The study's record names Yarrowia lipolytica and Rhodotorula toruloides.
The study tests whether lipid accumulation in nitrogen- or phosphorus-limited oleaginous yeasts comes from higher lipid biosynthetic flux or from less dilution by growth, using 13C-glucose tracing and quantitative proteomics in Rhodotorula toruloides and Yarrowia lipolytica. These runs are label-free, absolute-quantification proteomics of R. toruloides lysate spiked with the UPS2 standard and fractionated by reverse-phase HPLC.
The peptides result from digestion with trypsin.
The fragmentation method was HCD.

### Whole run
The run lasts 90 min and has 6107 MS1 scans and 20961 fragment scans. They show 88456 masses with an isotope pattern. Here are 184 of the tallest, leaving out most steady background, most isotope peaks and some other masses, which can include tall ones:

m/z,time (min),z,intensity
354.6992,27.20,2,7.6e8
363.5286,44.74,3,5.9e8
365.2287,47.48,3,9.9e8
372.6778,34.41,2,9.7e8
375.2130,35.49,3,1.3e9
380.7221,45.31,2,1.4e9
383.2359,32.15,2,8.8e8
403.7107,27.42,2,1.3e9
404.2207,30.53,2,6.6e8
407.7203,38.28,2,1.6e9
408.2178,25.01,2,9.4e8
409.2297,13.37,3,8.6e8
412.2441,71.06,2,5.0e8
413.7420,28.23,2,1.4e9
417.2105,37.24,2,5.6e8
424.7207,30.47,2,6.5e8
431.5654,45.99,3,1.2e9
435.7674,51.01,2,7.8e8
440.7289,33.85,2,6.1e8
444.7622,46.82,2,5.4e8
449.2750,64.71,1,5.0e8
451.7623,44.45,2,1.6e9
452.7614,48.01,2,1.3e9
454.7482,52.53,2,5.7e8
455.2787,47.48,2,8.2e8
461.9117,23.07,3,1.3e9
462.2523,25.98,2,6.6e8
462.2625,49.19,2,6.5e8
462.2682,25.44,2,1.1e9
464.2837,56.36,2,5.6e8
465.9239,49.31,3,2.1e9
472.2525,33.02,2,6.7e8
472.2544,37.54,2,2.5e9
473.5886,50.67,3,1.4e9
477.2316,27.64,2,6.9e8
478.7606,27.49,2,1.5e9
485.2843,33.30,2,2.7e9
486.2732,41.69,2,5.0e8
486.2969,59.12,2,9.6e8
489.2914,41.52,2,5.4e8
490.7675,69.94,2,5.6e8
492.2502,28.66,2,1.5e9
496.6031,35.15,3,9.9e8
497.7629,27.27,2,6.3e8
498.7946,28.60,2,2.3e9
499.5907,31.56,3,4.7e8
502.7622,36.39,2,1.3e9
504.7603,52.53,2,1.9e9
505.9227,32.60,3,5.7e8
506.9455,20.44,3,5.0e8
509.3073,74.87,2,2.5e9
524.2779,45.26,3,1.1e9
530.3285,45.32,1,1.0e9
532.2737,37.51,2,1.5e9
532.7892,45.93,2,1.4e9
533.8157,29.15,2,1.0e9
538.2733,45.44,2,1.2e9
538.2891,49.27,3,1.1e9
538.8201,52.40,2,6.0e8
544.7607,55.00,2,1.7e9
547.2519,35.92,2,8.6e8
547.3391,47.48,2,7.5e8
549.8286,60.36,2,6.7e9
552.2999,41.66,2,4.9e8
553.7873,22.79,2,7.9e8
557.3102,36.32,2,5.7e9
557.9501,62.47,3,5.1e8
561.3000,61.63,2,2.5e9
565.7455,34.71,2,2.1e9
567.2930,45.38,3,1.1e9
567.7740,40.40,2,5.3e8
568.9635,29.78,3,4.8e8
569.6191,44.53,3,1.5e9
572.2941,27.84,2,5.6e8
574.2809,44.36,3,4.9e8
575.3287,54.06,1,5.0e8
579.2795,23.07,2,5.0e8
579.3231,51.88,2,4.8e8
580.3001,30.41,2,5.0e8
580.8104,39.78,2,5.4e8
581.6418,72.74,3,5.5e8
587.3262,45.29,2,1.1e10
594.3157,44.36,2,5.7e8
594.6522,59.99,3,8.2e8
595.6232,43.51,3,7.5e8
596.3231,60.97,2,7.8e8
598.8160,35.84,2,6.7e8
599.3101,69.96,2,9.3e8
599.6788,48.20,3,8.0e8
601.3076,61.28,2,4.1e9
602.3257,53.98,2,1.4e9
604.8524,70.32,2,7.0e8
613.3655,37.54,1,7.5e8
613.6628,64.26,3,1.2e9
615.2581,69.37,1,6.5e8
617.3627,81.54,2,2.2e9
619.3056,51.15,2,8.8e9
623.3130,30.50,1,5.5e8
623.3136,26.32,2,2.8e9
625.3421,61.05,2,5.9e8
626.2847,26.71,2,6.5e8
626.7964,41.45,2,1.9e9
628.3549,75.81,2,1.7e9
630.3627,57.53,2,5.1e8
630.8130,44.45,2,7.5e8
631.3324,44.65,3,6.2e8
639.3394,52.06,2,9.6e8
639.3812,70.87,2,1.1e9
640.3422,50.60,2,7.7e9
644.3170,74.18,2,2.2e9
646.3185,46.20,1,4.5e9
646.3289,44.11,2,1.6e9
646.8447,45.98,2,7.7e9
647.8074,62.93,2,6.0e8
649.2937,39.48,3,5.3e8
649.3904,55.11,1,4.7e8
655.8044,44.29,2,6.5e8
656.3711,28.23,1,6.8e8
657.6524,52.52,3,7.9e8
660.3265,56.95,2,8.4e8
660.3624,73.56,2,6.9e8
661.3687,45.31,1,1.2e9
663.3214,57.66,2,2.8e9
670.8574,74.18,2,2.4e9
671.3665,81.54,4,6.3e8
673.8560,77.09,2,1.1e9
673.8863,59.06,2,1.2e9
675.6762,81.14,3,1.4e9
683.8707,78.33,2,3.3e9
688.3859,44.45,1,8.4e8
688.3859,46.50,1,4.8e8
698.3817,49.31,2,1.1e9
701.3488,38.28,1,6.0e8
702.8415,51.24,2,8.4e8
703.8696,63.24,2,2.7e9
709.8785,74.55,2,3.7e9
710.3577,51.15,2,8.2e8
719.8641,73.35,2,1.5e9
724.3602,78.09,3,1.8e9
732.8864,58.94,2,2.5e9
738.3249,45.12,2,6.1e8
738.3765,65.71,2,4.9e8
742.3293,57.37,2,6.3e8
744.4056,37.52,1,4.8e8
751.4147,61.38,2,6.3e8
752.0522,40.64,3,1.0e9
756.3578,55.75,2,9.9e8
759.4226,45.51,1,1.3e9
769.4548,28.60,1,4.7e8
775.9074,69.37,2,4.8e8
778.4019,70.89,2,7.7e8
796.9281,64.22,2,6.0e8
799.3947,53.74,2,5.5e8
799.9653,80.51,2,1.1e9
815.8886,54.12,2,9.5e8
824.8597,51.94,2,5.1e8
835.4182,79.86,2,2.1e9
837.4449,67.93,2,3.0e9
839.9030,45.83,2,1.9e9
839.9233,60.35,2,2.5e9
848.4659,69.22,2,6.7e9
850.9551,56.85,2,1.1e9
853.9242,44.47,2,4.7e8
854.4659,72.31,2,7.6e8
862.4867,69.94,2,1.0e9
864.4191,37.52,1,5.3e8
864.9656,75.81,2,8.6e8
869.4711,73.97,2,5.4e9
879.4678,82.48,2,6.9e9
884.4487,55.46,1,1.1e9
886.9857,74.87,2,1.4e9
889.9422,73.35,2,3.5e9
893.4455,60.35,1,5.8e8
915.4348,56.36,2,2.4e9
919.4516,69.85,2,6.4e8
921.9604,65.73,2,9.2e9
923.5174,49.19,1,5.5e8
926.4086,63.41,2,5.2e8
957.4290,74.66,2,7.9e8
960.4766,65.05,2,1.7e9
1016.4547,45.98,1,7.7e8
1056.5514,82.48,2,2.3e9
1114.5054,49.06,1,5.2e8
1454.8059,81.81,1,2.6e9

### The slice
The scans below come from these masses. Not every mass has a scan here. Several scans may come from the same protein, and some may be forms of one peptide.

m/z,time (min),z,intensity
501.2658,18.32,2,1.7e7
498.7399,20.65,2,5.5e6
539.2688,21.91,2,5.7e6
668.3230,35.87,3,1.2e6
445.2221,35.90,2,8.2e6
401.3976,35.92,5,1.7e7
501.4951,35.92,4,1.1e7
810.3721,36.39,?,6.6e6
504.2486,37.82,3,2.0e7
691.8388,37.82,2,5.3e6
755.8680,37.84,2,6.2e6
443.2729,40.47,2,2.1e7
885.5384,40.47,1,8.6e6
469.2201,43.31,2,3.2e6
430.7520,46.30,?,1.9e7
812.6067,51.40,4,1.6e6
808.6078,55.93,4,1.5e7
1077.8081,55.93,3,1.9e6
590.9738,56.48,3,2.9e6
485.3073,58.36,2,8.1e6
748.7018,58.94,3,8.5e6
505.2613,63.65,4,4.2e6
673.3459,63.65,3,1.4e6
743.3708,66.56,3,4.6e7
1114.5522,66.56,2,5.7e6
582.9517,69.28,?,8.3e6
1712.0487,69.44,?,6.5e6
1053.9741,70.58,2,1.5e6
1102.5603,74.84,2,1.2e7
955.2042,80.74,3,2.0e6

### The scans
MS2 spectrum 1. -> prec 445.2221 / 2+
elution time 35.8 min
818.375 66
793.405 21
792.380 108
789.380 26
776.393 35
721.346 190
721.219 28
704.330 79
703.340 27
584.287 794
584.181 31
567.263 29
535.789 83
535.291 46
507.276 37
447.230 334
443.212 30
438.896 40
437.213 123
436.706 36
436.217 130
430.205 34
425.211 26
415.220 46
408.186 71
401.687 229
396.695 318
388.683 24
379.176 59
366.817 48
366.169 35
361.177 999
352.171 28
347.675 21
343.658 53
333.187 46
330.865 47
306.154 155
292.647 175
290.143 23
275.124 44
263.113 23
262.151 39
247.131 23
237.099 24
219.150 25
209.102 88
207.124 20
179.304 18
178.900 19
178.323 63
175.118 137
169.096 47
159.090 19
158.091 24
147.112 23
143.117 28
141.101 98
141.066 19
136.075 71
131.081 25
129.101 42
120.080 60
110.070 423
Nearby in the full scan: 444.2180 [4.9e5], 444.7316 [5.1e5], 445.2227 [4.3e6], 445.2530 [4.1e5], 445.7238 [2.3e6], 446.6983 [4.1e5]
Call: PAHHNASR
Certainty: almost certain
Protein: FGENESH: predicted gene_3.244 protein (FGENESH: predicted gene_3.244, A0A0K3CBC3)
Peak annotations: 110.070 is immonium H; 141.101 is a2; 158.091 is y1-17; 169.096 is b2; 175.118 is y1; 209.102 is internal AH; 247.131 is internal HH-28; 262.151 is y2; 275.124 is internal HH; 292.647 is y5^2; 306.154 is b3; 333.187 is y3; 352.171 is y6-18^2; 361.177 is y6^2; 396.695 is y7^2; 415.220 is a4; 430.205 is y4-17; 436.217 is p-18^2; 436.706 is p-17^2; 443.212 is b4; 447.230 is y4; 567.263 is y5-17; 584.287 is y5; 703.340 is y6-18; 721.346 is y6; 792.380 is y7

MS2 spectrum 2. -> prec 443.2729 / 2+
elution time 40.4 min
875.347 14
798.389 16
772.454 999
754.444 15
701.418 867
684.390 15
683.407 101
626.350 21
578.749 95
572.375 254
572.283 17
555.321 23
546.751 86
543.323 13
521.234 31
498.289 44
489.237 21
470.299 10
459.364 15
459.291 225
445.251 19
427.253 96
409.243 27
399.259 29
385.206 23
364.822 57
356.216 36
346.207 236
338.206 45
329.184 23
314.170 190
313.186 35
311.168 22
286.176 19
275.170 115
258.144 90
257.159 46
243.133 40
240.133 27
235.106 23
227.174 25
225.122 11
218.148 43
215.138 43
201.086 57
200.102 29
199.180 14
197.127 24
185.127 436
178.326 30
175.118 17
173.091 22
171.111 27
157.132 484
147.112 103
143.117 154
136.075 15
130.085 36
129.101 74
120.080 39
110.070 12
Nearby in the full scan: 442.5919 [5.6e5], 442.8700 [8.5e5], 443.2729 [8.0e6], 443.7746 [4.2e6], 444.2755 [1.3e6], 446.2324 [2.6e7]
Call: IAEILAQK
Certainty: almost certain
Protein: J domain-containing protein (AAT19DRAFT_11981, A0A2T0AEZ5)
Peak annotations: 129.101 is y1-18; 130.085 is y1-17; 147.112 is y1; 157.132 is a2; 173.091 is internal AE-28; 185.127 is b2; 199.180 is internal IL-28; 200.102 is internal AQ; 201.086 is internal AE; 215.138 is internal EI-28; 225.122 is internal EI-18; 227.174 is internal IL; 243.133 is internal EI; 257.159 is y2-18; 258.144 is y2-17; 275.170 is y2; 286.176 is a3; 313.186 is internal LAQ; 314.170 is b3; 329.184 is y3-17; 338.206 is internal EIL-18; 346.207 is y3; 356.216 is internal EIL; 399.259 is a4; 409.243 is b4-18; 427.253 is b4; 459.291 is y4; 572.375 is y5; 683.407 is y6-18; 684.390 is y6-17; 701.418 is y6; 754.444 is y7-18; 772.454 is y7

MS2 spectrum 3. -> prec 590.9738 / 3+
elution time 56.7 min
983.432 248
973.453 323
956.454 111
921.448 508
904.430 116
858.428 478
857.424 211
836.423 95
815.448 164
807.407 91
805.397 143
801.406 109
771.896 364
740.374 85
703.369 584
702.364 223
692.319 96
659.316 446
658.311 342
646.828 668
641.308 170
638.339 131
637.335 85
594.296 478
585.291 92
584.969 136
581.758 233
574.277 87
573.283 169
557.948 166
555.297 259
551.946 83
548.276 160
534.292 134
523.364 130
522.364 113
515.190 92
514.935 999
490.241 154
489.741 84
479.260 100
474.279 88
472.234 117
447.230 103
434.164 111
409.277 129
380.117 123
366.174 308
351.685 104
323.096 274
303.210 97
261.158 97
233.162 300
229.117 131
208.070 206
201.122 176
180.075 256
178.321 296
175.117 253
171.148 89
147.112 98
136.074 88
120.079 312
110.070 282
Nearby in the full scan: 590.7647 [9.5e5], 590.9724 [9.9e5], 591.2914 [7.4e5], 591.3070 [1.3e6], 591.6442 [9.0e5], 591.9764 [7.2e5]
Call: VEHLFMAQLFHDRK
Certainty: almost certain
Protein: methylisocitrate lyase (FGENESH: predicted gene_5.234, A0A0K3CD57)
Peak annotations: 110.070 is immonium H; 120.079 is immonium F; 147.112 is y1; 201.122 is a2; 229.117 is b2; 303.210 is y2; 351.685 is y5^2; 366.174 is b3; 479.260 is b4; 514.935 is y12^3; 555.297 is y4; 557.948 is y13^3; 584.969 is p-18^3; 585.291 is p-17^3; 646.828 is y10^2; 702.364 is y5; 703.369 is y11^2; 771.896 is y12^2; 815.448 is y6; 836.423 is y13^2; 956.454 is b8

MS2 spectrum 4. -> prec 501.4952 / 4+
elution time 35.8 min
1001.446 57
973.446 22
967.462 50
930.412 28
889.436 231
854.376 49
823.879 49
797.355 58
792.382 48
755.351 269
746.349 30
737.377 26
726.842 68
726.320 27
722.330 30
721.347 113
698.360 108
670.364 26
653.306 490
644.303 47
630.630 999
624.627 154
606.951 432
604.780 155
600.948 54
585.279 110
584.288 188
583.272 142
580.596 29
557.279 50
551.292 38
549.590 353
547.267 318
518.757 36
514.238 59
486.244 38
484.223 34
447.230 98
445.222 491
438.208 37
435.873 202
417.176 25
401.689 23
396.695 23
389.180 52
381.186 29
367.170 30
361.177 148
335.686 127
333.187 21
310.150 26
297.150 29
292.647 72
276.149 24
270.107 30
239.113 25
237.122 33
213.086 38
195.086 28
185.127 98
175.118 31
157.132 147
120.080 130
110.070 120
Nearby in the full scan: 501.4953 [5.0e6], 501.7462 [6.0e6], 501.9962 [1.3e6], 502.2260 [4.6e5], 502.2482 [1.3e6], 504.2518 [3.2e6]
Compared with scan 1, this peptide measures about 1113.52 Da heavier. The two peak together, so the shorter may have broken off the longer in the ion source. The peaks in common include that scan's y3, y4, y5, y5^2, y6, y6^2, y7 and y7^2.
Call: IAATHGFPDGFPAHHNASR
Certainty: almost certain
Protein: FGENESH: predicted gene_3.244 protein (FGENESH: predicted gene_3.244, A0A0K3CBC3)
Peak annotations: 110.070 is immonium H; 120.080 is immonium F; 157.132 is a2; 175.118 is y1; 185.127 is b2; 195.086 is internal HG; 213.086 is internal PD; 239.113 is internal TH; 270.107 is internal PDG; 276.149 is b6^2; 292.647 is y5^2; 297.150 is y8^3; 310.150 is internal ATH; 333.187 is y3; 361.177 is y6^2; 367.170 is internal ATHG; 381.186 is internal AATH; 396.695 is y7^2; 417.176 is internal GFPD; 435.873 is y12^3; 445.222 is y8^2; 447.230 is y4; 518.757 is y9^2; 547.267 is y10^2; 549.590 is y15^3; 551.292 is b6; 583.272 is y16^3; 584.288 is y5; 604.780 is y11^2; 606.951 is y17^3; 630.630 is y18^3; 644.303 is y12-18^2; 653.306 is y12^2; 670.364 is a7; 698.360 is b7; 721.347 is y6; 726.842 is y13^2; 746.349 is y14-18^2; 755.351 is y14^2; 792.382 is y7; 823.879 is y15^2; 889.436 is y8; 967.462 is b10

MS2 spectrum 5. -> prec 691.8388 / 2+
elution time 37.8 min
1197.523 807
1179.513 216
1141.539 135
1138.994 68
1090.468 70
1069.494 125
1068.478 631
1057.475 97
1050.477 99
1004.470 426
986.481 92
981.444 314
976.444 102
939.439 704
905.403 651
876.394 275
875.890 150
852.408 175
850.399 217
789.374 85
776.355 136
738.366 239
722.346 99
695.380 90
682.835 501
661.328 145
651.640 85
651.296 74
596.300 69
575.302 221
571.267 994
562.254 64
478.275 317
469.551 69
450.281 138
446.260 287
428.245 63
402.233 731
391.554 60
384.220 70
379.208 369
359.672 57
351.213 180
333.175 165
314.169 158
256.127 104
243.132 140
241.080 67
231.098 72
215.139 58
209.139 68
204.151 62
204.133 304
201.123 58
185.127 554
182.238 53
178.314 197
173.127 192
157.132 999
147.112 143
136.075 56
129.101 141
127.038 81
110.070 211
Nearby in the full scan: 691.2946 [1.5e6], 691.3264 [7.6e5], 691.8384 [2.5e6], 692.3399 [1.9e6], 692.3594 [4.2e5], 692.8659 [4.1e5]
Call: AGIHVEDQMPGTK
Certainty: almost certain
Protein: methylisocitrate lyase (FGENESH: predicted gene_5.234, A0A0K3CD57)
Peak annotations: 110.070 is immonium H; 129.101 is y1-18; 147.112 is y1; 256.127 is internal PGT; 351.213 is a4; 379.208 is b4; 384.220 is y4-18; 402.233 is y4; 450.281 is a5; 478.275 is b5; 562.254 is y10-18^2; 571.267 is y10^2; 661.328 is y6; 682.835 is p-18^2; 722.346 is b7; 776.355 is y7; 850.399 is b8; 905.403 is y8; 981.444 is b9; 1004.470 is y9; 1141.539 is y10

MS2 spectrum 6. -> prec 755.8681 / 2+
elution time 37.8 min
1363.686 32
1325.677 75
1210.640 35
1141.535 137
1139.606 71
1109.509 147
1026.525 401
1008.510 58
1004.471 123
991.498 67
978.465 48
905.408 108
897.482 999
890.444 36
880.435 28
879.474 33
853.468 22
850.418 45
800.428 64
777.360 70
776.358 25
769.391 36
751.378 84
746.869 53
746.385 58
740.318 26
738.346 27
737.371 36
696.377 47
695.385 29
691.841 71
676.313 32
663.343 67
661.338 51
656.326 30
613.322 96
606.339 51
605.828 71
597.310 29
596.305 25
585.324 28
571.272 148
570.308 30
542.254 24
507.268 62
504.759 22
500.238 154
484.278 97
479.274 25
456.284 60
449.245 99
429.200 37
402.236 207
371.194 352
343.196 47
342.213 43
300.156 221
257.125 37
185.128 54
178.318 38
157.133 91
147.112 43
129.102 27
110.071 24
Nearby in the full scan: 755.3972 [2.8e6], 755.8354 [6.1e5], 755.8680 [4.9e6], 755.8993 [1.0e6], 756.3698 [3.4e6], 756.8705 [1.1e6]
Against scan 5, the neutral mass is about 128.06 Da heavier. The two peak together, so the shorter may have broken off the longer in the ion source. Shared peaks include that scan's y1, y4, y6, y7, y8, y9, y10 and y10^2. Moved by the same mass: that scan's b4 to 507.268 (b6 here), b5 to 606.339 (b7 here), b7 to 850.418 (b9 here), b8 to 978.465 (b10 here), b9 to 1109.509 (b11 here).
Call: GAAGIHVEDQMPGTK
Certainty: almost certain
Protein: methylisocitrate lyase (FGENESH: predicted gene_5.234, A0A0K3CD57)
Peak annotations: 110.071 is immonium H; 129.102 is y1-18; 147.112 is y1; 257.125 is b4; 402.236 is y4; 479.274 is a6; 507.268 is b6; 571.272 is y10^2; 606.339 is b7; 656.326 is y12^2; 661.338 is y6; 691.841 is y13^2; 746.869 is p-18^2; 776.358 is y7; 850.418 is b9; 905.408 is y8; 978.465 is b10; 1004.471 is y9; 1109.509 is b11; 1141.535 is y10

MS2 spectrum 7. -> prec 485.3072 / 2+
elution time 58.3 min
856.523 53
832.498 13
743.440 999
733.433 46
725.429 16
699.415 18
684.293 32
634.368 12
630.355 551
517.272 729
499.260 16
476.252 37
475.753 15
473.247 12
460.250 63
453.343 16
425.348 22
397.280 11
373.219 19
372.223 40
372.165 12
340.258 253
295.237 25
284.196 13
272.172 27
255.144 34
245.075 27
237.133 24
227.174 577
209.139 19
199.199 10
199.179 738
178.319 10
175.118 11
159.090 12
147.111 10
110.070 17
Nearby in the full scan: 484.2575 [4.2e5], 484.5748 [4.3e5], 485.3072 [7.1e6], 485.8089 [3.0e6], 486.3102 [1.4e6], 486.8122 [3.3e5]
Call: LILLGSTPR
Certainty: almost certain
Protein: FGENESH: predicted gene_3.244 protein (FGENESH: predicted gene_3.244, A0A0K3CBC3)
Peak annotations: 175.118 is y1; 199.179 is a2; 227.174 is b2; 255.144 is y2-17; 272.172 is y2; 284.196 is internal LLG; 340.258 is b3; 372.223 is y7^2; 373.219 is y3; 397.280 is internal ILLG; 425.348 is a4; 453.343 is b4; 460.250 is y4; 499.260 is y5-18; 517.272 is y5; 630.355 is y6; 725.429 is y7-18; 743.440 is y7; 856.523 is y8

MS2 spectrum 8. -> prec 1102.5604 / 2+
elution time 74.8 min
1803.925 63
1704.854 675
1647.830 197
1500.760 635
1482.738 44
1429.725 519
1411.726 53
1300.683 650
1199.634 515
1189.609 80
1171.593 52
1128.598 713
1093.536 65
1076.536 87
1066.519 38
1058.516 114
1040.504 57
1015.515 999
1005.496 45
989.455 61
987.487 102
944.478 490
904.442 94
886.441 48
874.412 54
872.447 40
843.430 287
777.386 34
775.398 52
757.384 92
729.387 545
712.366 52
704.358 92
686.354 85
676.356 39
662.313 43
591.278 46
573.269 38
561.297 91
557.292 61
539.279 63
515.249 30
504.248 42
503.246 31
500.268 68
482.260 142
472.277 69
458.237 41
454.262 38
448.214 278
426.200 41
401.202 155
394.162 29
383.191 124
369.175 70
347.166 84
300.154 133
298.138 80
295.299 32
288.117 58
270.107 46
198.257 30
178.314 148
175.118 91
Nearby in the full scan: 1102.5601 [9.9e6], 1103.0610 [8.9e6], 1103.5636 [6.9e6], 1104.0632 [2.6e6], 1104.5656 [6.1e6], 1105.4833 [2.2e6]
Call: LADTVGFAETAIATNPAITGDR
Certainty: almost certain
Protein: Proteophosphoglycan ppg4 (FGENESH: predicted gene_7.318, A0A0K3CHH3)
Peak annotations: 175.118 is y1; 270.107 is internal ADT-18; 288.117 is internal ADT; 300.154 is b3; 347.166 is y3; 383.191 is b4-18; 401.202 is b4; 448.214 is y4; 472.277 is a5; 482.260 is b5-18; 500.268 is b5; 539.279 is b6-18; 557.292 is b6; 561.297 is y5; 686.354 is b7-18; 704.358 is b7; 712.366 is y7-17; 729.387 is y7; 757.384 is b8-18; 775.398 is b8; 843.430 is y8; 904.442 is b9; 944.478 is y9; 1015.515 is y10; 1058.516 is b11-18; 1128.598 is y11; 1171.593 is b12-18; 1189.609 is b12; 1199.634 is y12; 1300.683 is y13; 1411.726 is y14-18; 1429.725 is y14; 1482.738 is y15-18; 1500.760 is y15; 1647.830 is y16; 1704.854 is y17; 1803.925 is y18

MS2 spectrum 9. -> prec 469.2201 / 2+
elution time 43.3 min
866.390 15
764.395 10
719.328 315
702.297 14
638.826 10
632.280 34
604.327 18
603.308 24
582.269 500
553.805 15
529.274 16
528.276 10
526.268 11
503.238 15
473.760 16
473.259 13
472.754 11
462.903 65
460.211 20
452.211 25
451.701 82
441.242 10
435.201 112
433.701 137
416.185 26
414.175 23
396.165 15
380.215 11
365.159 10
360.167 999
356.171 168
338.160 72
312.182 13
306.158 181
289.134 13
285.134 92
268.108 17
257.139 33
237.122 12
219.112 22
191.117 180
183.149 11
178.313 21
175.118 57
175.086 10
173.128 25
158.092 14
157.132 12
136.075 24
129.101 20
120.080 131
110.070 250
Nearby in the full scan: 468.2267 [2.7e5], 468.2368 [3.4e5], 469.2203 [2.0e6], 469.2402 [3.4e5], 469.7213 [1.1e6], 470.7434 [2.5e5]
Call: AFHFEMR
Certainty: almost certain
Protein: BY PROTMAP: gi|342319657|gb|EGU11604.1| Asparagine synthase [Rhodotorula glutinis ATCC 204091] (FGENESH: predicted gene_6.255, A0A0K3CFX4)
Peak annotations: 110.070 is immonium H; 120.080 is immonium F; 158.092 is y1-17; 175.118 is y1; 191.117 is a2; 219.112 is b2; 257.139 is internal FH-28; 285.134 is internal FH; 289.134 is y2-17; 306.158 is y2; 338.160 is b3-18; 356.171 is b3; 360.167 is y5^2; 396.165 is internal HFE-18; 414.175 is internal HFE; 433.701 is y6^2; 435.201 is y3; 460.211 is p-18^2; 503.238 is b4; 582.269 is y4; 632.280 is b5; 702.297 is y5-17; 719.328 is y5; 866.390 is y6

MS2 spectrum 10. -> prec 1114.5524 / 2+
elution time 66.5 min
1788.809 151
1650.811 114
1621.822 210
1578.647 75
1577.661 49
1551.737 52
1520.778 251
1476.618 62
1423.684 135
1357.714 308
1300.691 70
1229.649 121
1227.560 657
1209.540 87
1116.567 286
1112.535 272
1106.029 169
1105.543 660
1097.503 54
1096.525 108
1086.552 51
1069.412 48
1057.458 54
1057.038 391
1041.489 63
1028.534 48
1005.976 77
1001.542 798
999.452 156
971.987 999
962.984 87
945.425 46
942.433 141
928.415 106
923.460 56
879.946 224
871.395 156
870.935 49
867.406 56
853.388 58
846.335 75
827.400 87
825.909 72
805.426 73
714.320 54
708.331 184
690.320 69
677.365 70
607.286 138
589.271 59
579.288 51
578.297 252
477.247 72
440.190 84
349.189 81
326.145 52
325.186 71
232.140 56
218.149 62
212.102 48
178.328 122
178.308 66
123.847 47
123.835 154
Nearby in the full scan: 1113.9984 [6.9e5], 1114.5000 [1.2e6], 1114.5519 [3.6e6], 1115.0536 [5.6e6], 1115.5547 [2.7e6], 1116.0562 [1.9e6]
Call: DGLPSHTYGALDPVQVTQMAK
Certainty: almost certain
Protein: methylisocitrate lyase (FGENESH: predicted gene_5.234, A0A0K3CD57)
Peak annotations: 218.149 is y2; 325.186 is internal PVQ; 349.189 is y3; 477.247 is y4; 578.297 is y5; 579.288 is a6; 589.271 is b6-18; 607.286 is b6; 677.365 is y6; 690.320 is b7-18; 708.331 is b7; 805.426 is y7; 825.909 is b16^2; 853.388 is b8-18; 870.935 is y16-18^2; 871.395 is b8; 879.946 is y16^2; 923.460 is y17^2; 928.415 is b9; 962.984 is y18-18^2; 971.987 is y18^2; 999.452 is b10; 1001.542 is y9; 1005.976 is b19^2; 1028.534 is y19^2; 1041.489 is b20^2; 1057.038 is y20^2; 1105.543 is p-18^2; 1106.029 is p-17^2; 1112.535 is b11; 1116.567 is y10; 1209.540 is b12-18; 1227.560 is b12; 1229.649 is y11; 1300.691 is y12; 1357.714 is y13; 1423.684 is b14; 1520.778 is y14; 1551.737 is b15; 1621.822 is y15; 1650.811 is b16
Looks chimeric with: NPNNPLTDDTTVVAC[+125.0477]AEDGR [z=2] - 212.102 is b2; 232.140 is y2; 326.145 is b3; 440.190 is b4; 846.335 is y7; 1476.618 is y13

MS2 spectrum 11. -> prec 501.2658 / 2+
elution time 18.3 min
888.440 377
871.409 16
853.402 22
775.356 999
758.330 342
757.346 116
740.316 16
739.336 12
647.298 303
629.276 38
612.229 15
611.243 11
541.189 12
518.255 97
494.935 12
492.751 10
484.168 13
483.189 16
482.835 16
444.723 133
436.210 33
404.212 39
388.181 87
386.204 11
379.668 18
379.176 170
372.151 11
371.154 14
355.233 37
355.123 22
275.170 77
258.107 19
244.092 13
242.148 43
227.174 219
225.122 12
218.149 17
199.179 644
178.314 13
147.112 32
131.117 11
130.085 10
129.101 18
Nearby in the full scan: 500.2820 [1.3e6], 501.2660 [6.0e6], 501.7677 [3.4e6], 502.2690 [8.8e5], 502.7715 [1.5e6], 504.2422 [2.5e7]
Call: ILQENEGAK
Certainty: almost certain
Protein: NAD(+) diphosphatase (FGENESH: predicted gene_2.462, A0A0K3C9V2)
Peak annotations: 129.101 is y1-18; 130.085 is y1-17; 147.112 is y1; 199.179 is a2; 218.149 is y2; 227.174 is b2; 242.148 is internal LQ; 244.092 is internal EN; 258.107 is internal QE; 275.170 is y3; 355.233 is b3; 372.151 is internal QEN; 379.176 is y7-18^2; 379.668 is y7-17^2; 386.204 is y4-18; 388.181 is y7^2; 404.212 is y4; 436.210 is y8-17^2; 444.723 is y8^2; 492.751 is p-17^2; 518.255 is y5; 647.298 is y6; 757.346 is y7-18; 758.330 is y7-17; 775.356 is y7; 871.409 is y8-17; 888.440 is y8

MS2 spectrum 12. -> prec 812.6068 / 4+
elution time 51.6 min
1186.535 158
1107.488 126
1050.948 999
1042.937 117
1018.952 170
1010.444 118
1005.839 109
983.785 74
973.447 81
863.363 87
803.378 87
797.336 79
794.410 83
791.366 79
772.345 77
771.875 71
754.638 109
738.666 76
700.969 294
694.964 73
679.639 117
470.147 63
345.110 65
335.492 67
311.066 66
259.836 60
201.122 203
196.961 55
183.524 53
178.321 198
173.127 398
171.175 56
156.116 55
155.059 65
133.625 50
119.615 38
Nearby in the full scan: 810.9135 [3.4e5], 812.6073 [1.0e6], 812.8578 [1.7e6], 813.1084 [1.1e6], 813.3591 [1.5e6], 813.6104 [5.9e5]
Call: TVETNDDTGTLPGDEHLDQNAFDHPAM[+15.9949]YK
Certainty: about even
Protein: FGENESH: predicted gene_3.244 protein (FGENESH: predicted gene_3.244, A0A0K3CBC3), if the peptide is right
Peak annotations: 173.127 is a2; 201.122 is b2; 700.969 is y18^3; 738.666 is y19^3; 772.345 is y20^3; 791.366 is y21^3; 1018.952 is y18-64^2; 1050.948 is y18^2; 1107.488 is y19^2; 1186.535 is y21^2

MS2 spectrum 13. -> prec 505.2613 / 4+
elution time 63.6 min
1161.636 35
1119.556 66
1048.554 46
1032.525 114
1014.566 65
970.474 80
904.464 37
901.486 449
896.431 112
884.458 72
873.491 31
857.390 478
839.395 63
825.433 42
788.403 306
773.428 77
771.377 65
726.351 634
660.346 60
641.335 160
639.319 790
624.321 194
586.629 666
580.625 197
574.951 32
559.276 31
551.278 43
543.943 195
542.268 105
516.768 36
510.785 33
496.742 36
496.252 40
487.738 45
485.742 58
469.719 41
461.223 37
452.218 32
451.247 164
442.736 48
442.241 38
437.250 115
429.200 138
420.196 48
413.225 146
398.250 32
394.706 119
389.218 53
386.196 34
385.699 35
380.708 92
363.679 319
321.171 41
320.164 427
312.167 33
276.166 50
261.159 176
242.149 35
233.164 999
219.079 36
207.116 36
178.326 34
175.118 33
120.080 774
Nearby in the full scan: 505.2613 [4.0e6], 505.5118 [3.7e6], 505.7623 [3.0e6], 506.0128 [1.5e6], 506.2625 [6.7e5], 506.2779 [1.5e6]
Call: FIQLRQDFLMSPEHTR
Certainty: almost certain
Protein: FGENESH: predicted gene_3.244 protein (FGENESH: predicted gene_3.244, A0A0K3CBC3)
Peak annotations: 120.080 is immonium F; 175.118 is y1; 207.116 is y3^2; 219.079 is internal MS; 233.164 is a2; 242.149 is internal IQ; 261.159 is b2; 276.166 is y2; 320.164 is y5^2; 363.679 is y6^2; 389.218 is b3; 398.250 is internal QLR; 413.225 is y3; 420.196 is y7-18^2; 429.200 is y7^2; 442.241 is b7-18^2; 442.736 is b7-17^2; 451.247 is b7^2; 485.742 is y8^2; 542.268 is y4; 543.943 is y13^3; 559.276 is y9^2; 586.629 is y14^3; 624.321 is y15^3; 639.319 is y5; 726.351 is y6; 857.390 is y7; 873.491 is a7; 884.458 is b7-17; 901.486 is b7; 970.474 is y8; 1048.554 is b8; 1161.636 is b9

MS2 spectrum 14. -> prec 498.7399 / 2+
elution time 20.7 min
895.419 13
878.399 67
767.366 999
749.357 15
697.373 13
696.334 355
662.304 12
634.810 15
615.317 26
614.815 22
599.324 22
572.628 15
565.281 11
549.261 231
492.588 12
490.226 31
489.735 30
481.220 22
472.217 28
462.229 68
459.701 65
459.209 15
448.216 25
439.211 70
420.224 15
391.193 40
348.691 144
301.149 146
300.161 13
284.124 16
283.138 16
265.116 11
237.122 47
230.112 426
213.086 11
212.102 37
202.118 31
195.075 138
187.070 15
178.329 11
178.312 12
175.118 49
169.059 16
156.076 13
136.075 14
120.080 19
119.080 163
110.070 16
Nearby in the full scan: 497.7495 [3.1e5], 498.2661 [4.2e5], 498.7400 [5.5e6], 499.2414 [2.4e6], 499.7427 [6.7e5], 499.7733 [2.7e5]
Call: TQAFSASER
Certainty: almost certain
Protein: Proteophosphoglycan ppg4 (FGENESH: predicted gene_7.318, A0A0K3CHH3)
Peak annotations: 120.080 is immonium F; 175.118 is y1; 202.118 is a2; 212.102 is b2-18; 213.086 is b2-17; 230.112 is b2; 283.138 is b3-18; 284.124 is b3-17; 301.149 is b3; 391.193 is y3; 420.224 is a4; 439.211 is y8-18^2; 448.216 is b4; 462.229 is y4; 489.735 is p-18^2; 490.226 is p-17^2; 549.261 is y5; 696.334 is y6; 749.357 is y7-18; 767.366 is y7; 878.399 is y8-17; 895.419 is y8

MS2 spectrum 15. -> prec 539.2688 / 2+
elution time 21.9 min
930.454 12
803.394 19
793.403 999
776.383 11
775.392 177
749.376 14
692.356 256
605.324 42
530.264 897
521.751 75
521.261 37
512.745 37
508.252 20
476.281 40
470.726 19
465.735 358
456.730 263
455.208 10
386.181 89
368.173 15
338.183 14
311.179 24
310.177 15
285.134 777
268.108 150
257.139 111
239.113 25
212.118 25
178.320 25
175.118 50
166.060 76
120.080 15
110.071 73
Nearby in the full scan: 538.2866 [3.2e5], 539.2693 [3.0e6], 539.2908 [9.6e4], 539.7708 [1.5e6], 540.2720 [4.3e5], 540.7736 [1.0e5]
Call: FHTSETSLR
Certainty: almost certain
Protein: Proteophosphoglycan ppg4 (FGENESH: predicted gene_7.318, A0A0K3CHH3)
Peak annotations: 110.071 is immonium H; 120.080 is immonium F; 175.118 is y1; 239.113 is internal HT; 257.139 is a2; 285.134 is b2; 368.173 is b3-18; 386.181 is b3; 456.730 is y8-18^2; 465.735 is y8^2; 476.281 is y4; 530.264 is p-18^2; 605.324 is y5; 692.356 is y6; 775.392 is y7-18; 776.383 is y7-17; 793.403 is y7; 930.454 is y8

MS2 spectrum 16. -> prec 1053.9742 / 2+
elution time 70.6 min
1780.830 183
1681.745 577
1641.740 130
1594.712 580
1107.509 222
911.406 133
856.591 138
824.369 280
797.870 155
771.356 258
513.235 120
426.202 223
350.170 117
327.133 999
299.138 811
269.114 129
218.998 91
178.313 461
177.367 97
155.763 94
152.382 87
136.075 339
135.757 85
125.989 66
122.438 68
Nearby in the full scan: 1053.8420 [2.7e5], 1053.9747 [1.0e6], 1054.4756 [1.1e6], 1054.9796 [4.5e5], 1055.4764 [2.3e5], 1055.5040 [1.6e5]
Call: YYVSPDQFAQHPLYESY
Certainty: highly likely
Protein: J domain-containing protein (AAT19DRAFT_11981, A0A2T0AEZ5)
Peak annotations: 136.075 is immonium Y; 269.114 is y2; 299.138 is a2; 327.133 is b2; 350.170 is internal YVS; 426.202 is b3; 513.235 is b4; 771.356 is y6; 797.870 is y13^2; 911.406 is b15-17^2; 1107.509 is y9; 1594.712 is y13; 1681.745 is y14; 1780.830 is y15

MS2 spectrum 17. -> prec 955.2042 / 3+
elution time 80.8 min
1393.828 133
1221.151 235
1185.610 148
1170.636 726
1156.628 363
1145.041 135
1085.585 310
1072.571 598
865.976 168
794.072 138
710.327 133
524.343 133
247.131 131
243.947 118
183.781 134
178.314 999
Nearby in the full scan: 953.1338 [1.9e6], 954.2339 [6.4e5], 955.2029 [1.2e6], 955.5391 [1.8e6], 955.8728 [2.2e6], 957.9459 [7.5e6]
Call: VPLITPVPSASAPNIHIAPQLPSTSISR
Certainty: about even
Protein: BY PROTMAP: gi|342319657|gb|EGU11604.1| Asparagine synthase [Rhodotorula glutinis ATCC 204091] (FGENESH: predicted gene_6.255, A0A0K3CFX4), if the peptide is right
Peak annotations: 524.343 is b5; 865.976 is y16^2; 1072.571 is y21^2; 1085.585 is y10; 1156.628 is y11; 1170.636 is y23^2; 1221.151 is y24^2

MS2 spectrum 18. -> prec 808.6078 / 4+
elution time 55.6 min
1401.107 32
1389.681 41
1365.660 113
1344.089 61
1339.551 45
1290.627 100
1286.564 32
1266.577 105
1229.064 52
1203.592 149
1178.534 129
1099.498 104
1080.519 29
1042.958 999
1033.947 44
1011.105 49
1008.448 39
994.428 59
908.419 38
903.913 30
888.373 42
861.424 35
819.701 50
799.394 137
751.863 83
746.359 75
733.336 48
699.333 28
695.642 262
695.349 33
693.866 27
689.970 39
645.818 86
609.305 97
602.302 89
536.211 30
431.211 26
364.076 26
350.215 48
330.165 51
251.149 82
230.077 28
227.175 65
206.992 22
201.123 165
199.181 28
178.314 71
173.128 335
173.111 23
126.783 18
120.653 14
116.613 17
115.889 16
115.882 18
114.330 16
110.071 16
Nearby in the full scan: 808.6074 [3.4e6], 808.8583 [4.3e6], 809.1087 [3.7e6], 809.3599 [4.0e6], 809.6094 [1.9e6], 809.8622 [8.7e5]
Call: TVETNDDTGTLPGDEHLDQNAFDHPAMYK
Certainty: almost certain
Protein: FGENESH: predicted gene_3.244 protein (FGENESH: predicted gene_3.244, A0A0K3CBC3)
Peak annotations: 110.071 is immonium H; 173.128 is a2; 201.123 is b2; 230.077 is internal ND; 251.149 is internal HL; 330.165 is b3; 431.211 is b4; 536.211 is internal PGDEH; 609.305 is y5; 695.642 is y18^3; 733.336 is y19^3; 746.359 is y6; 819.701 is y22^3; 908.419 is y15^2; 994.428 is y17^2; 1008.448 is y8; 1011.105 is y27^3; 1033.947 is y18-18^2; 1042.958 is y18^2; 1099.498 is y19^2; 1178.534 is y21^2; 1229.064 is y22^2; 1286.564 is y23^2; 1344.089 is y24^2; 1401.107 is y25^2

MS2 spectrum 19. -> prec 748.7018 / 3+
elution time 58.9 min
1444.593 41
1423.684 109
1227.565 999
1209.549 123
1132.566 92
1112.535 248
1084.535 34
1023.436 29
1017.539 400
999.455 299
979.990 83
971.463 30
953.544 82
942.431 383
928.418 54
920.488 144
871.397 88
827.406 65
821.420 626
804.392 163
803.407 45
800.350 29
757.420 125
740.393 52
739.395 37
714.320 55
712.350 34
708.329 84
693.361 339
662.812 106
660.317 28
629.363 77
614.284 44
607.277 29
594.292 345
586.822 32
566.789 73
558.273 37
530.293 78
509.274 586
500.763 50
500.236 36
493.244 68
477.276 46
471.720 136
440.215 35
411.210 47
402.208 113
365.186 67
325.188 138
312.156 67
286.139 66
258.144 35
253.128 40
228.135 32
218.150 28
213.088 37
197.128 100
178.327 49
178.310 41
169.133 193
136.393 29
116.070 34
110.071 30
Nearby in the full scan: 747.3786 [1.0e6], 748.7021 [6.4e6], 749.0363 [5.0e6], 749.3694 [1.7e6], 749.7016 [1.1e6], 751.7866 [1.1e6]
Against scan 10, the neutral mass is about 15.99 Da heavier. The peaks in common include scan 10's b7, b8, b9, b10, b11, b12, b14 and y2. Moved by the same mass: that scan's y3 to 365.186, y4 to 493.244, y5 to 594.292, y6 to 693.361, y7 to 821.420.
Call: DGLPSHTYGALDPVQVTQM[+15.9949]AK
Certainty: almost certain
Protein: methylisocitrate lyase (FGENESH: predicted gene_5.234, A0A0K3CD57)
Peak annotations: 110.071 is immonium H; 169.133 is internal PV-28; 197.128 is internal PV; 213.088 is internal DP; 218.150 is y2; 228.135 is internal VQ; 258.144 is a3; 286.139 is b3; 312.156 is internal DPV; 325.188 is internal PVQ; 365.186 is y3; 402.208 is y7-18^2; 411.210 is y7^2; 440.215 is internal DPVQ; 477.276 is y9-64^2; 493.244 is y4; 500.236 is b10^2; 500.763 is y9-17^2; 509.274 is y9^2; 530.293 is y5-64; 558.273 is y10-17^2; 566.789 is y10^2; 594.292 is y5; 607.277 is b6; 614.284 is b12^2; 629.363 is y6-64; 662.812 is b13^2; 693.361 is y6; 708.329 is b7; 712.350 is b14^2; 757.420 is y7-64; 803.407 is y7-18; 804.392 is y7-17; 821.420 is y7; 871.397 is b8; 920.488 is y8; 928.418 is b9; 953.544 is y9-64; 971.463 is y18-17^2; 979.990 is y18^2; 999.455 is b10; 1017.539 is y9; 1112.535 is b11; 1132.566 is y10; 1209.549 is b12-18; 1227.565 is b12; 1423.684 is b14

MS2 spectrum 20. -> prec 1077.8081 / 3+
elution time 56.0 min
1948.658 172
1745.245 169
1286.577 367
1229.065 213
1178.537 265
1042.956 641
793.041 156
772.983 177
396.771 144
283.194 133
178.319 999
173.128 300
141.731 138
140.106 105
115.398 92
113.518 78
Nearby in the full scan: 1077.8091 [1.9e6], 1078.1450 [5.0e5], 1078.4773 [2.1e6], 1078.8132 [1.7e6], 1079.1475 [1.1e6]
The same neutral mass as scan 18, in a different charge state and at about the same time. The peaks in common include scan 18's y18^2, y21^2, y22^2 and y23^2.
Call: TVETNDDTGTLPGDEHLDQNAFDHPAMYK
Certainty: about even
Protein: FGENESH: predicted gene_3.244 protein (FGENESH: predicted gene_3.244, A0A0K3CBC3), if the peptide is right
Peak annotations: 173.128 is a2; 1042.956 is y18^2; 1178.537 is y21^2; 1229.065 is y22^2; 1286.577 is y23^2

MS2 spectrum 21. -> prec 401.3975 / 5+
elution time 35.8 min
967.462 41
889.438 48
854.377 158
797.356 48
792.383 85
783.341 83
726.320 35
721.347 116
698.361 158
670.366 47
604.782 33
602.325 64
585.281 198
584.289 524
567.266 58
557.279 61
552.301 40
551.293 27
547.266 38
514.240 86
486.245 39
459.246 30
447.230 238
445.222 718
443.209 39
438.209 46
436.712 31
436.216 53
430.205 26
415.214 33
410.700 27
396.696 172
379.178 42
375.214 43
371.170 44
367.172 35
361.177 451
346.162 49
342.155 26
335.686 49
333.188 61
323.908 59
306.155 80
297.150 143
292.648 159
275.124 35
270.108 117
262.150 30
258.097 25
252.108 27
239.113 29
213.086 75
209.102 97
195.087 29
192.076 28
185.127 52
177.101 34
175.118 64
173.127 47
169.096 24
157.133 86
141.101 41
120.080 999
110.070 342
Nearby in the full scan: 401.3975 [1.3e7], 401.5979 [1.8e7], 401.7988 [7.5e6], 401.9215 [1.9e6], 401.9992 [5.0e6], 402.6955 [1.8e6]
Same neutral mass as scan 4, at another charge and at about the same time. The peaks in common include that scan's y6^2, y7, y7^2, y8, y8^2, y8^3, y10^2 and y11^2.
Call: IAATHGFPDGFPAHHNASR
Certainty: almost certain
Protein: FGENESH: predicted gene_3.244 protein (FGENESH: predicted gene_3.244, A0A0K3CBC3)
Peak annotations: 110.070 is immonium H; 120.080 is immonium F; 141.101 is internal PA-28; 157.133 is a2; 169.096 is internal PA; 175.118 is y1; 185.127 is b2; 195.087 is internal HG; 209.102 is internal AH; 213.086 is internal PD; 239.113 is internal TH; 252.108 is internal HN; 262.150 is y2; 270.108 is internal PDG; 275.124 is internal HH; 292.648 is y5^2; 297.150 is y8^3; 306.155 is internal PAH; 333.188 is y3; 342.155 is internal HGF; 346.162 is internal AHH; 361.177 is y6^2; 367.172 is internal ATHG; 396.696 is y7^2; 430.205 is y4-17; 436.216 is y8-18^2; 436.712 is y8-17^2; 445.222 is y8^2; 447.230 is y4; 547.266 is y10^2; 551.293 is b6; 567.266 is y5-17; 584.289 is y5; 604.782 is y11^2; 670.366 is a7; 698.361 is b7; 721.347 is y6; 792.383 is y7; 889.438 is y8; 967.462 is b10

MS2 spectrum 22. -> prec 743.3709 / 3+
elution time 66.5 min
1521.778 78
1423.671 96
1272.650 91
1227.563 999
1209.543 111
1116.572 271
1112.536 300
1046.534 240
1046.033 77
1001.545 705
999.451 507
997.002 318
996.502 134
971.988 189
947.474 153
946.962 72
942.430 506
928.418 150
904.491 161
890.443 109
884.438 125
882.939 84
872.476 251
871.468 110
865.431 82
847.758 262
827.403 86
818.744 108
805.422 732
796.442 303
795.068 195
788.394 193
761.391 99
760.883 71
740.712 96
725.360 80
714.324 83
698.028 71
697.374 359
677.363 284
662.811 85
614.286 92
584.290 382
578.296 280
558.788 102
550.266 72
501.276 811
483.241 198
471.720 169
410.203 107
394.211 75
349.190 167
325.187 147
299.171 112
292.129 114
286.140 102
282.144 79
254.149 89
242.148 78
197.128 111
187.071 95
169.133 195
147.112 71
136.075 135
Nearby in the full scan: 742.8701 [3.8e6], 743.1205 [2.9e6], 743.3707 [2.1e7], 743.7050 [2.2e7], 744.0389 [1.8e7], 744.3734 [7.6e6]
Same neutral mass as scan 10, in a different charge state and at about the same time. The peaks in common include scan 10's b12, y3, y5, y6, y7, y9, y10 and y18^2.
Call: DGLPSHTYGALDPVQVTQMAK
Certainty: almost certain
Protein: methylisocitrate lyase (FGENESH: predicted gene_5.234, A0A0K3CD57)
Peak annotations: 136.075 is immonium Y; 147.112 is y1; 169.133 is internal PV-28; 197.128 is internal PV; 242.148 is internal GAL; 286.140 is b3; 292.129 is internal YGA; 325.187 is internal PVQ; 349.190 is y3; 394.211 is y7-18^2; 501.276 is y9^2; 558.788 is y10^2; 578.296 is y5; 614.286 is b12^2; 662.811 is b13^2; 677.363 is y6; 788.394 is y7-17; 805.422 is y7; 904.491 is y8; 928.418 is b9; 971.988 is y18^2; 999.451 is b10; 1001.545 is y9; 1112.536 is b11; 1116.572 is y10; 1209.543 is b12-18; 1227.563 is b12

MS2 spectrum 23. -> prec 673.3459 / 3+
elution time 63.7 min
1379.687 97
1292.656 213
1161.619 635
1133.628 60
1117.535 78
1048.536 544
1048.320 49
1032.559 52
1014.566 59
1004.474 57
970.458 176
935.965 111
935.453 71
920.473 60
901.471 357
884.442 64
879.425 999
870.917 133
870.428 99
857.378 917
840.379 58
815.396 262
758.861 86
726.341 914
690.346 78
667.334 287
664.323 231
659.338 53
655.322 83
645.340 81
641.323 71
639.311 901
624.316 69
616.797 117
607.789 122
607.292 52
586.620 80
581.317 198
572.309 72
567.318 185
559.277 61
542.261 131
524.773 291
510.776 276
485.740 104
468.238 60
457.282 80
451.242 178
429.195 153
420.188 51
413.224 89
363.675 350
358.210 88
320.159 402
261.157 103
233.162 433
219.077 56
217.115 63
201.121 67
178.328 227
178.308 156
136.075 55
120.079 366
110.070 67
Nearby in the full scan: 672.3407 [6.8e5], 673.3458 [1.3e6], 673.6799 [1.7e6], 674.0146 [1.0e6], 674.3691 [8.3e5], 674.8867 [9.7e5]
Same neutral mass as scan 13, in a different charge state and at about the same time. The peaks in common include scan 13's y6^2, y7, y7^2, y8, y8^2, y9^2, y14^3 and y15^3.
Call: FIQLRQDFLMSPEHTR
Certainty: almost certain
Protein: FGENESH: predicted gene_3.244 protein (FGENESH: predicted gene_3.244, A0A0K3CBC3)
Peak annotations: 110.070 is immonium H; 120.079 is immonium F; 219.077 is internal MS; 233.162 is a2; 261.157 is b2; 320.159 is y5^2; 363.675 is y6^2; 413.224 is y3; 420.188 is y7-18^2; 429.195 is y7^2; 451.242 is b7^2; 485.740 is y8^2; 524.773 is b8^2; 542.261 is y4; 559.277 is y9^2; 572.309 is b9-18^2; 581.317 is b9^2; 586.620 is y14^3; 607.789 is y10-18^2; 616.797 is y10^2; 624.316 is y15^3; 639.311 is y5; 667.334 is p-18^3; 690.346 is b11^2; 726.341 is y6; 758.861 is y12^2; 815.396 is y13^2; 857.378 is y7; 870.428 is y14-18^2; 870.917 is y14-17^2; 879.425 is y14^2; 884.442 is b7-17; 901.471 is b7; 935.965 is y15^2; 970.458 is y8; 1048.536 is b8; 1117.535 is y9; 1133.628 is a9; 1161.619 is b9; 1292.656 is b10; 1379.687 is b11

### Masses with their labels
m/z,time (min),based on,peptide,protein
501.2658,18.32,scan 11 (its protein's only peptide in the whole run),ILQENEGAK,NAD(+) diphosphatase (A0A0K3C9V2) (rests on one peptide)
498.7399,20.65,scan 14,TQAFSASER,Proteophosphoglycan ppg4 (A0A0K3CHH3)
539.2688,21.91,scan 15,FHTSETSLR,Proteophosphoglycan ppg4 (A0A0K3CHH3)
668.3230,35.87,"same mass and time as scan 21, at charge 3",IAATHGFPDGFPAHHNASR,FGENESH: predicted gene_3.244 protein (A0A0K3CBC3)
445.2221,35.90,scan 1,PAHHNASR,FGENESH: predicted gene_3.244 protein (A0A0K3CBC3)
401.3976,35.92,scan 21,IAATHGFPDGFPAHHNASR,FGENESH: predicted gene_3.244 protein (A0A0K3CBC3)
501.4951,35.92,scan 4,IAATHGFPDGFPAHHNASR,FGENESH: predicted gene_3.244 protein (A0A0K3CBC3)
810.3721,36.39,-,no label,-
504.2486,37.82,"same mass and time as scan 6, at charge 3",GAAGIHVEDQMPGTK,methylisocitrate lyase (A0A0K3CD57)
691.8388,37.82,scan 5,AGIHVEDQMPGTK,methylisocitrate lyase (A0A0K3CD57)
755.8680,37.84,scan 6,GAAGIHVEDQMPGTK,methylisocitrate lyase (A0A0K3CD57)
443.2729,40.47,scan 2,IAEILAQK,J domain-containing protein (A0A2T0AEZ5)
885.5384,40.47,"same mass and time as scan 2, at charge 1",IAEILAQK,J domain-containing protein (A0A2T0AEZ5)
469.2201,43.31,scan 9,AFHFEMR,BY PROTMAP: gi|342319657|gb|EGU11604.1| Asparagine synthase [Rhodotorula glutinis ATCC 204091] (A0A0K3CFX4)
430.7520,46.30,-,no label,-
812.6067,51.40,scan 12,TVETNDDTGTLPGDEHLDQNAFDHPAM[+15.9949]YK (uncertain),"FGENESH: predicted gene_3.244 protein (A0A0K3CBC3), if the peptide is right"
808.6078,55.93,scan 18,TVETNDDTGTLPGDEHLDQNAFDHPAMYK,FGENESH: predicted gene_3.244 protein (A0A0K3CBC3)
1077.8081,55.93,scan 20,TVETNDDTGTLPGDEHLDQNAFDHPAMYK (uncertain),"FGENESH: predicted gene_3.244 protein (A0A0K3CBC3), if the peptide is right"
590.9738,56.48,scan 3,VEHLFMAQLFHDRK,methylisocitrate lyase (A0A0K3CD57)
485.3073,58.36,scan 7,LILLGSTPR,FGENESH: predicted gene_3.244 protein (A0A0K3CBC3)
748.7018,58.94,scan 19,DGLPSHTYGALDPVQVTQM[+15.9949]AK,methylisocitrate lyase (A0A0K3CD57)
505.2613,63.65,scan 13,FIQLRQDFLMSPEHTR,FGENESH: predicted gene_3.244 protein (A0A0K3CBC3)
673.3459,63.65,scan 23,FIQLRQDFLMSPEHTR,FGENESH: predicted gene_3.244 protein (A0A0K3CBC3)
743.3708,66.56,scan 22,DGLPSHTYGALDPVQVTQMAK,methylisocitrate lyase (A0A0K3CD57)
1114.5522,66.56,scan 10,DGLPSHTYGALDPVQVTQMAK,methylisocitrate lyase (A0A0K3CD57)
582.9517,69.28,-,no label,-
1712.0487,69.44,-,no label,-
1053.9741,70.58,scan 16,YYVSPDQFAQHPLYESY,J domain-containing protein (A0A2T0AEZ5)
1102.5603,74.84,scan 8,LADTVGFAETAIATNPAITGDR,Proteophosphoglycan ppg4 (A0A0K3CHH3)
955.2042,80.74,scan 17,VPLITPVPSASAPNIHIAPQLPSTSISR (uncertain),"BY PROTMAP: gi|342319657|gb|EGU11604.1| Asparagine synthase [Rhodotorula glutinis ATCC 204091] (A0A0K3CFX4), if the peptide is right"

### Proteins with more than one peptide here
- Scans 1, 4, 7, 13, 18, 21 and 23: 5 peptides of FGENESH: predicted gene_3.244 protein (FGENESH: predicted gene_3.244, A0A0K3CBC3). These scans cover residues 191-206, 588-596, 744-762 and 804-832 of its 891 residues. Scans 12 and 20 may belong here too.
- Scans 2 and 16: 2 peptides of J domain-containing protein (AAT19DRAFT_11981, A0A2T0AEZ5). These scans cover residues 350-366 and 474-481 of its 498 residues.
- Scans 3, 5, 6, 10, 19 and 22: 4 peptides of methylisocitrate lyase (FGENESH: predicted gene_5.234, A0A0K3CD57). These scans cover residues 88-108, 146-159 and 209-223 of its 992 residues.
- Scans 8, 14 and 15: 3 peptides of Proteophosphoglycan ppg4 (FGENESH: predicted gene_7.318, A0A0K3CHH3). These scans cover residues 249-257, 558-566 and 1046-1067 of its 1322 residues.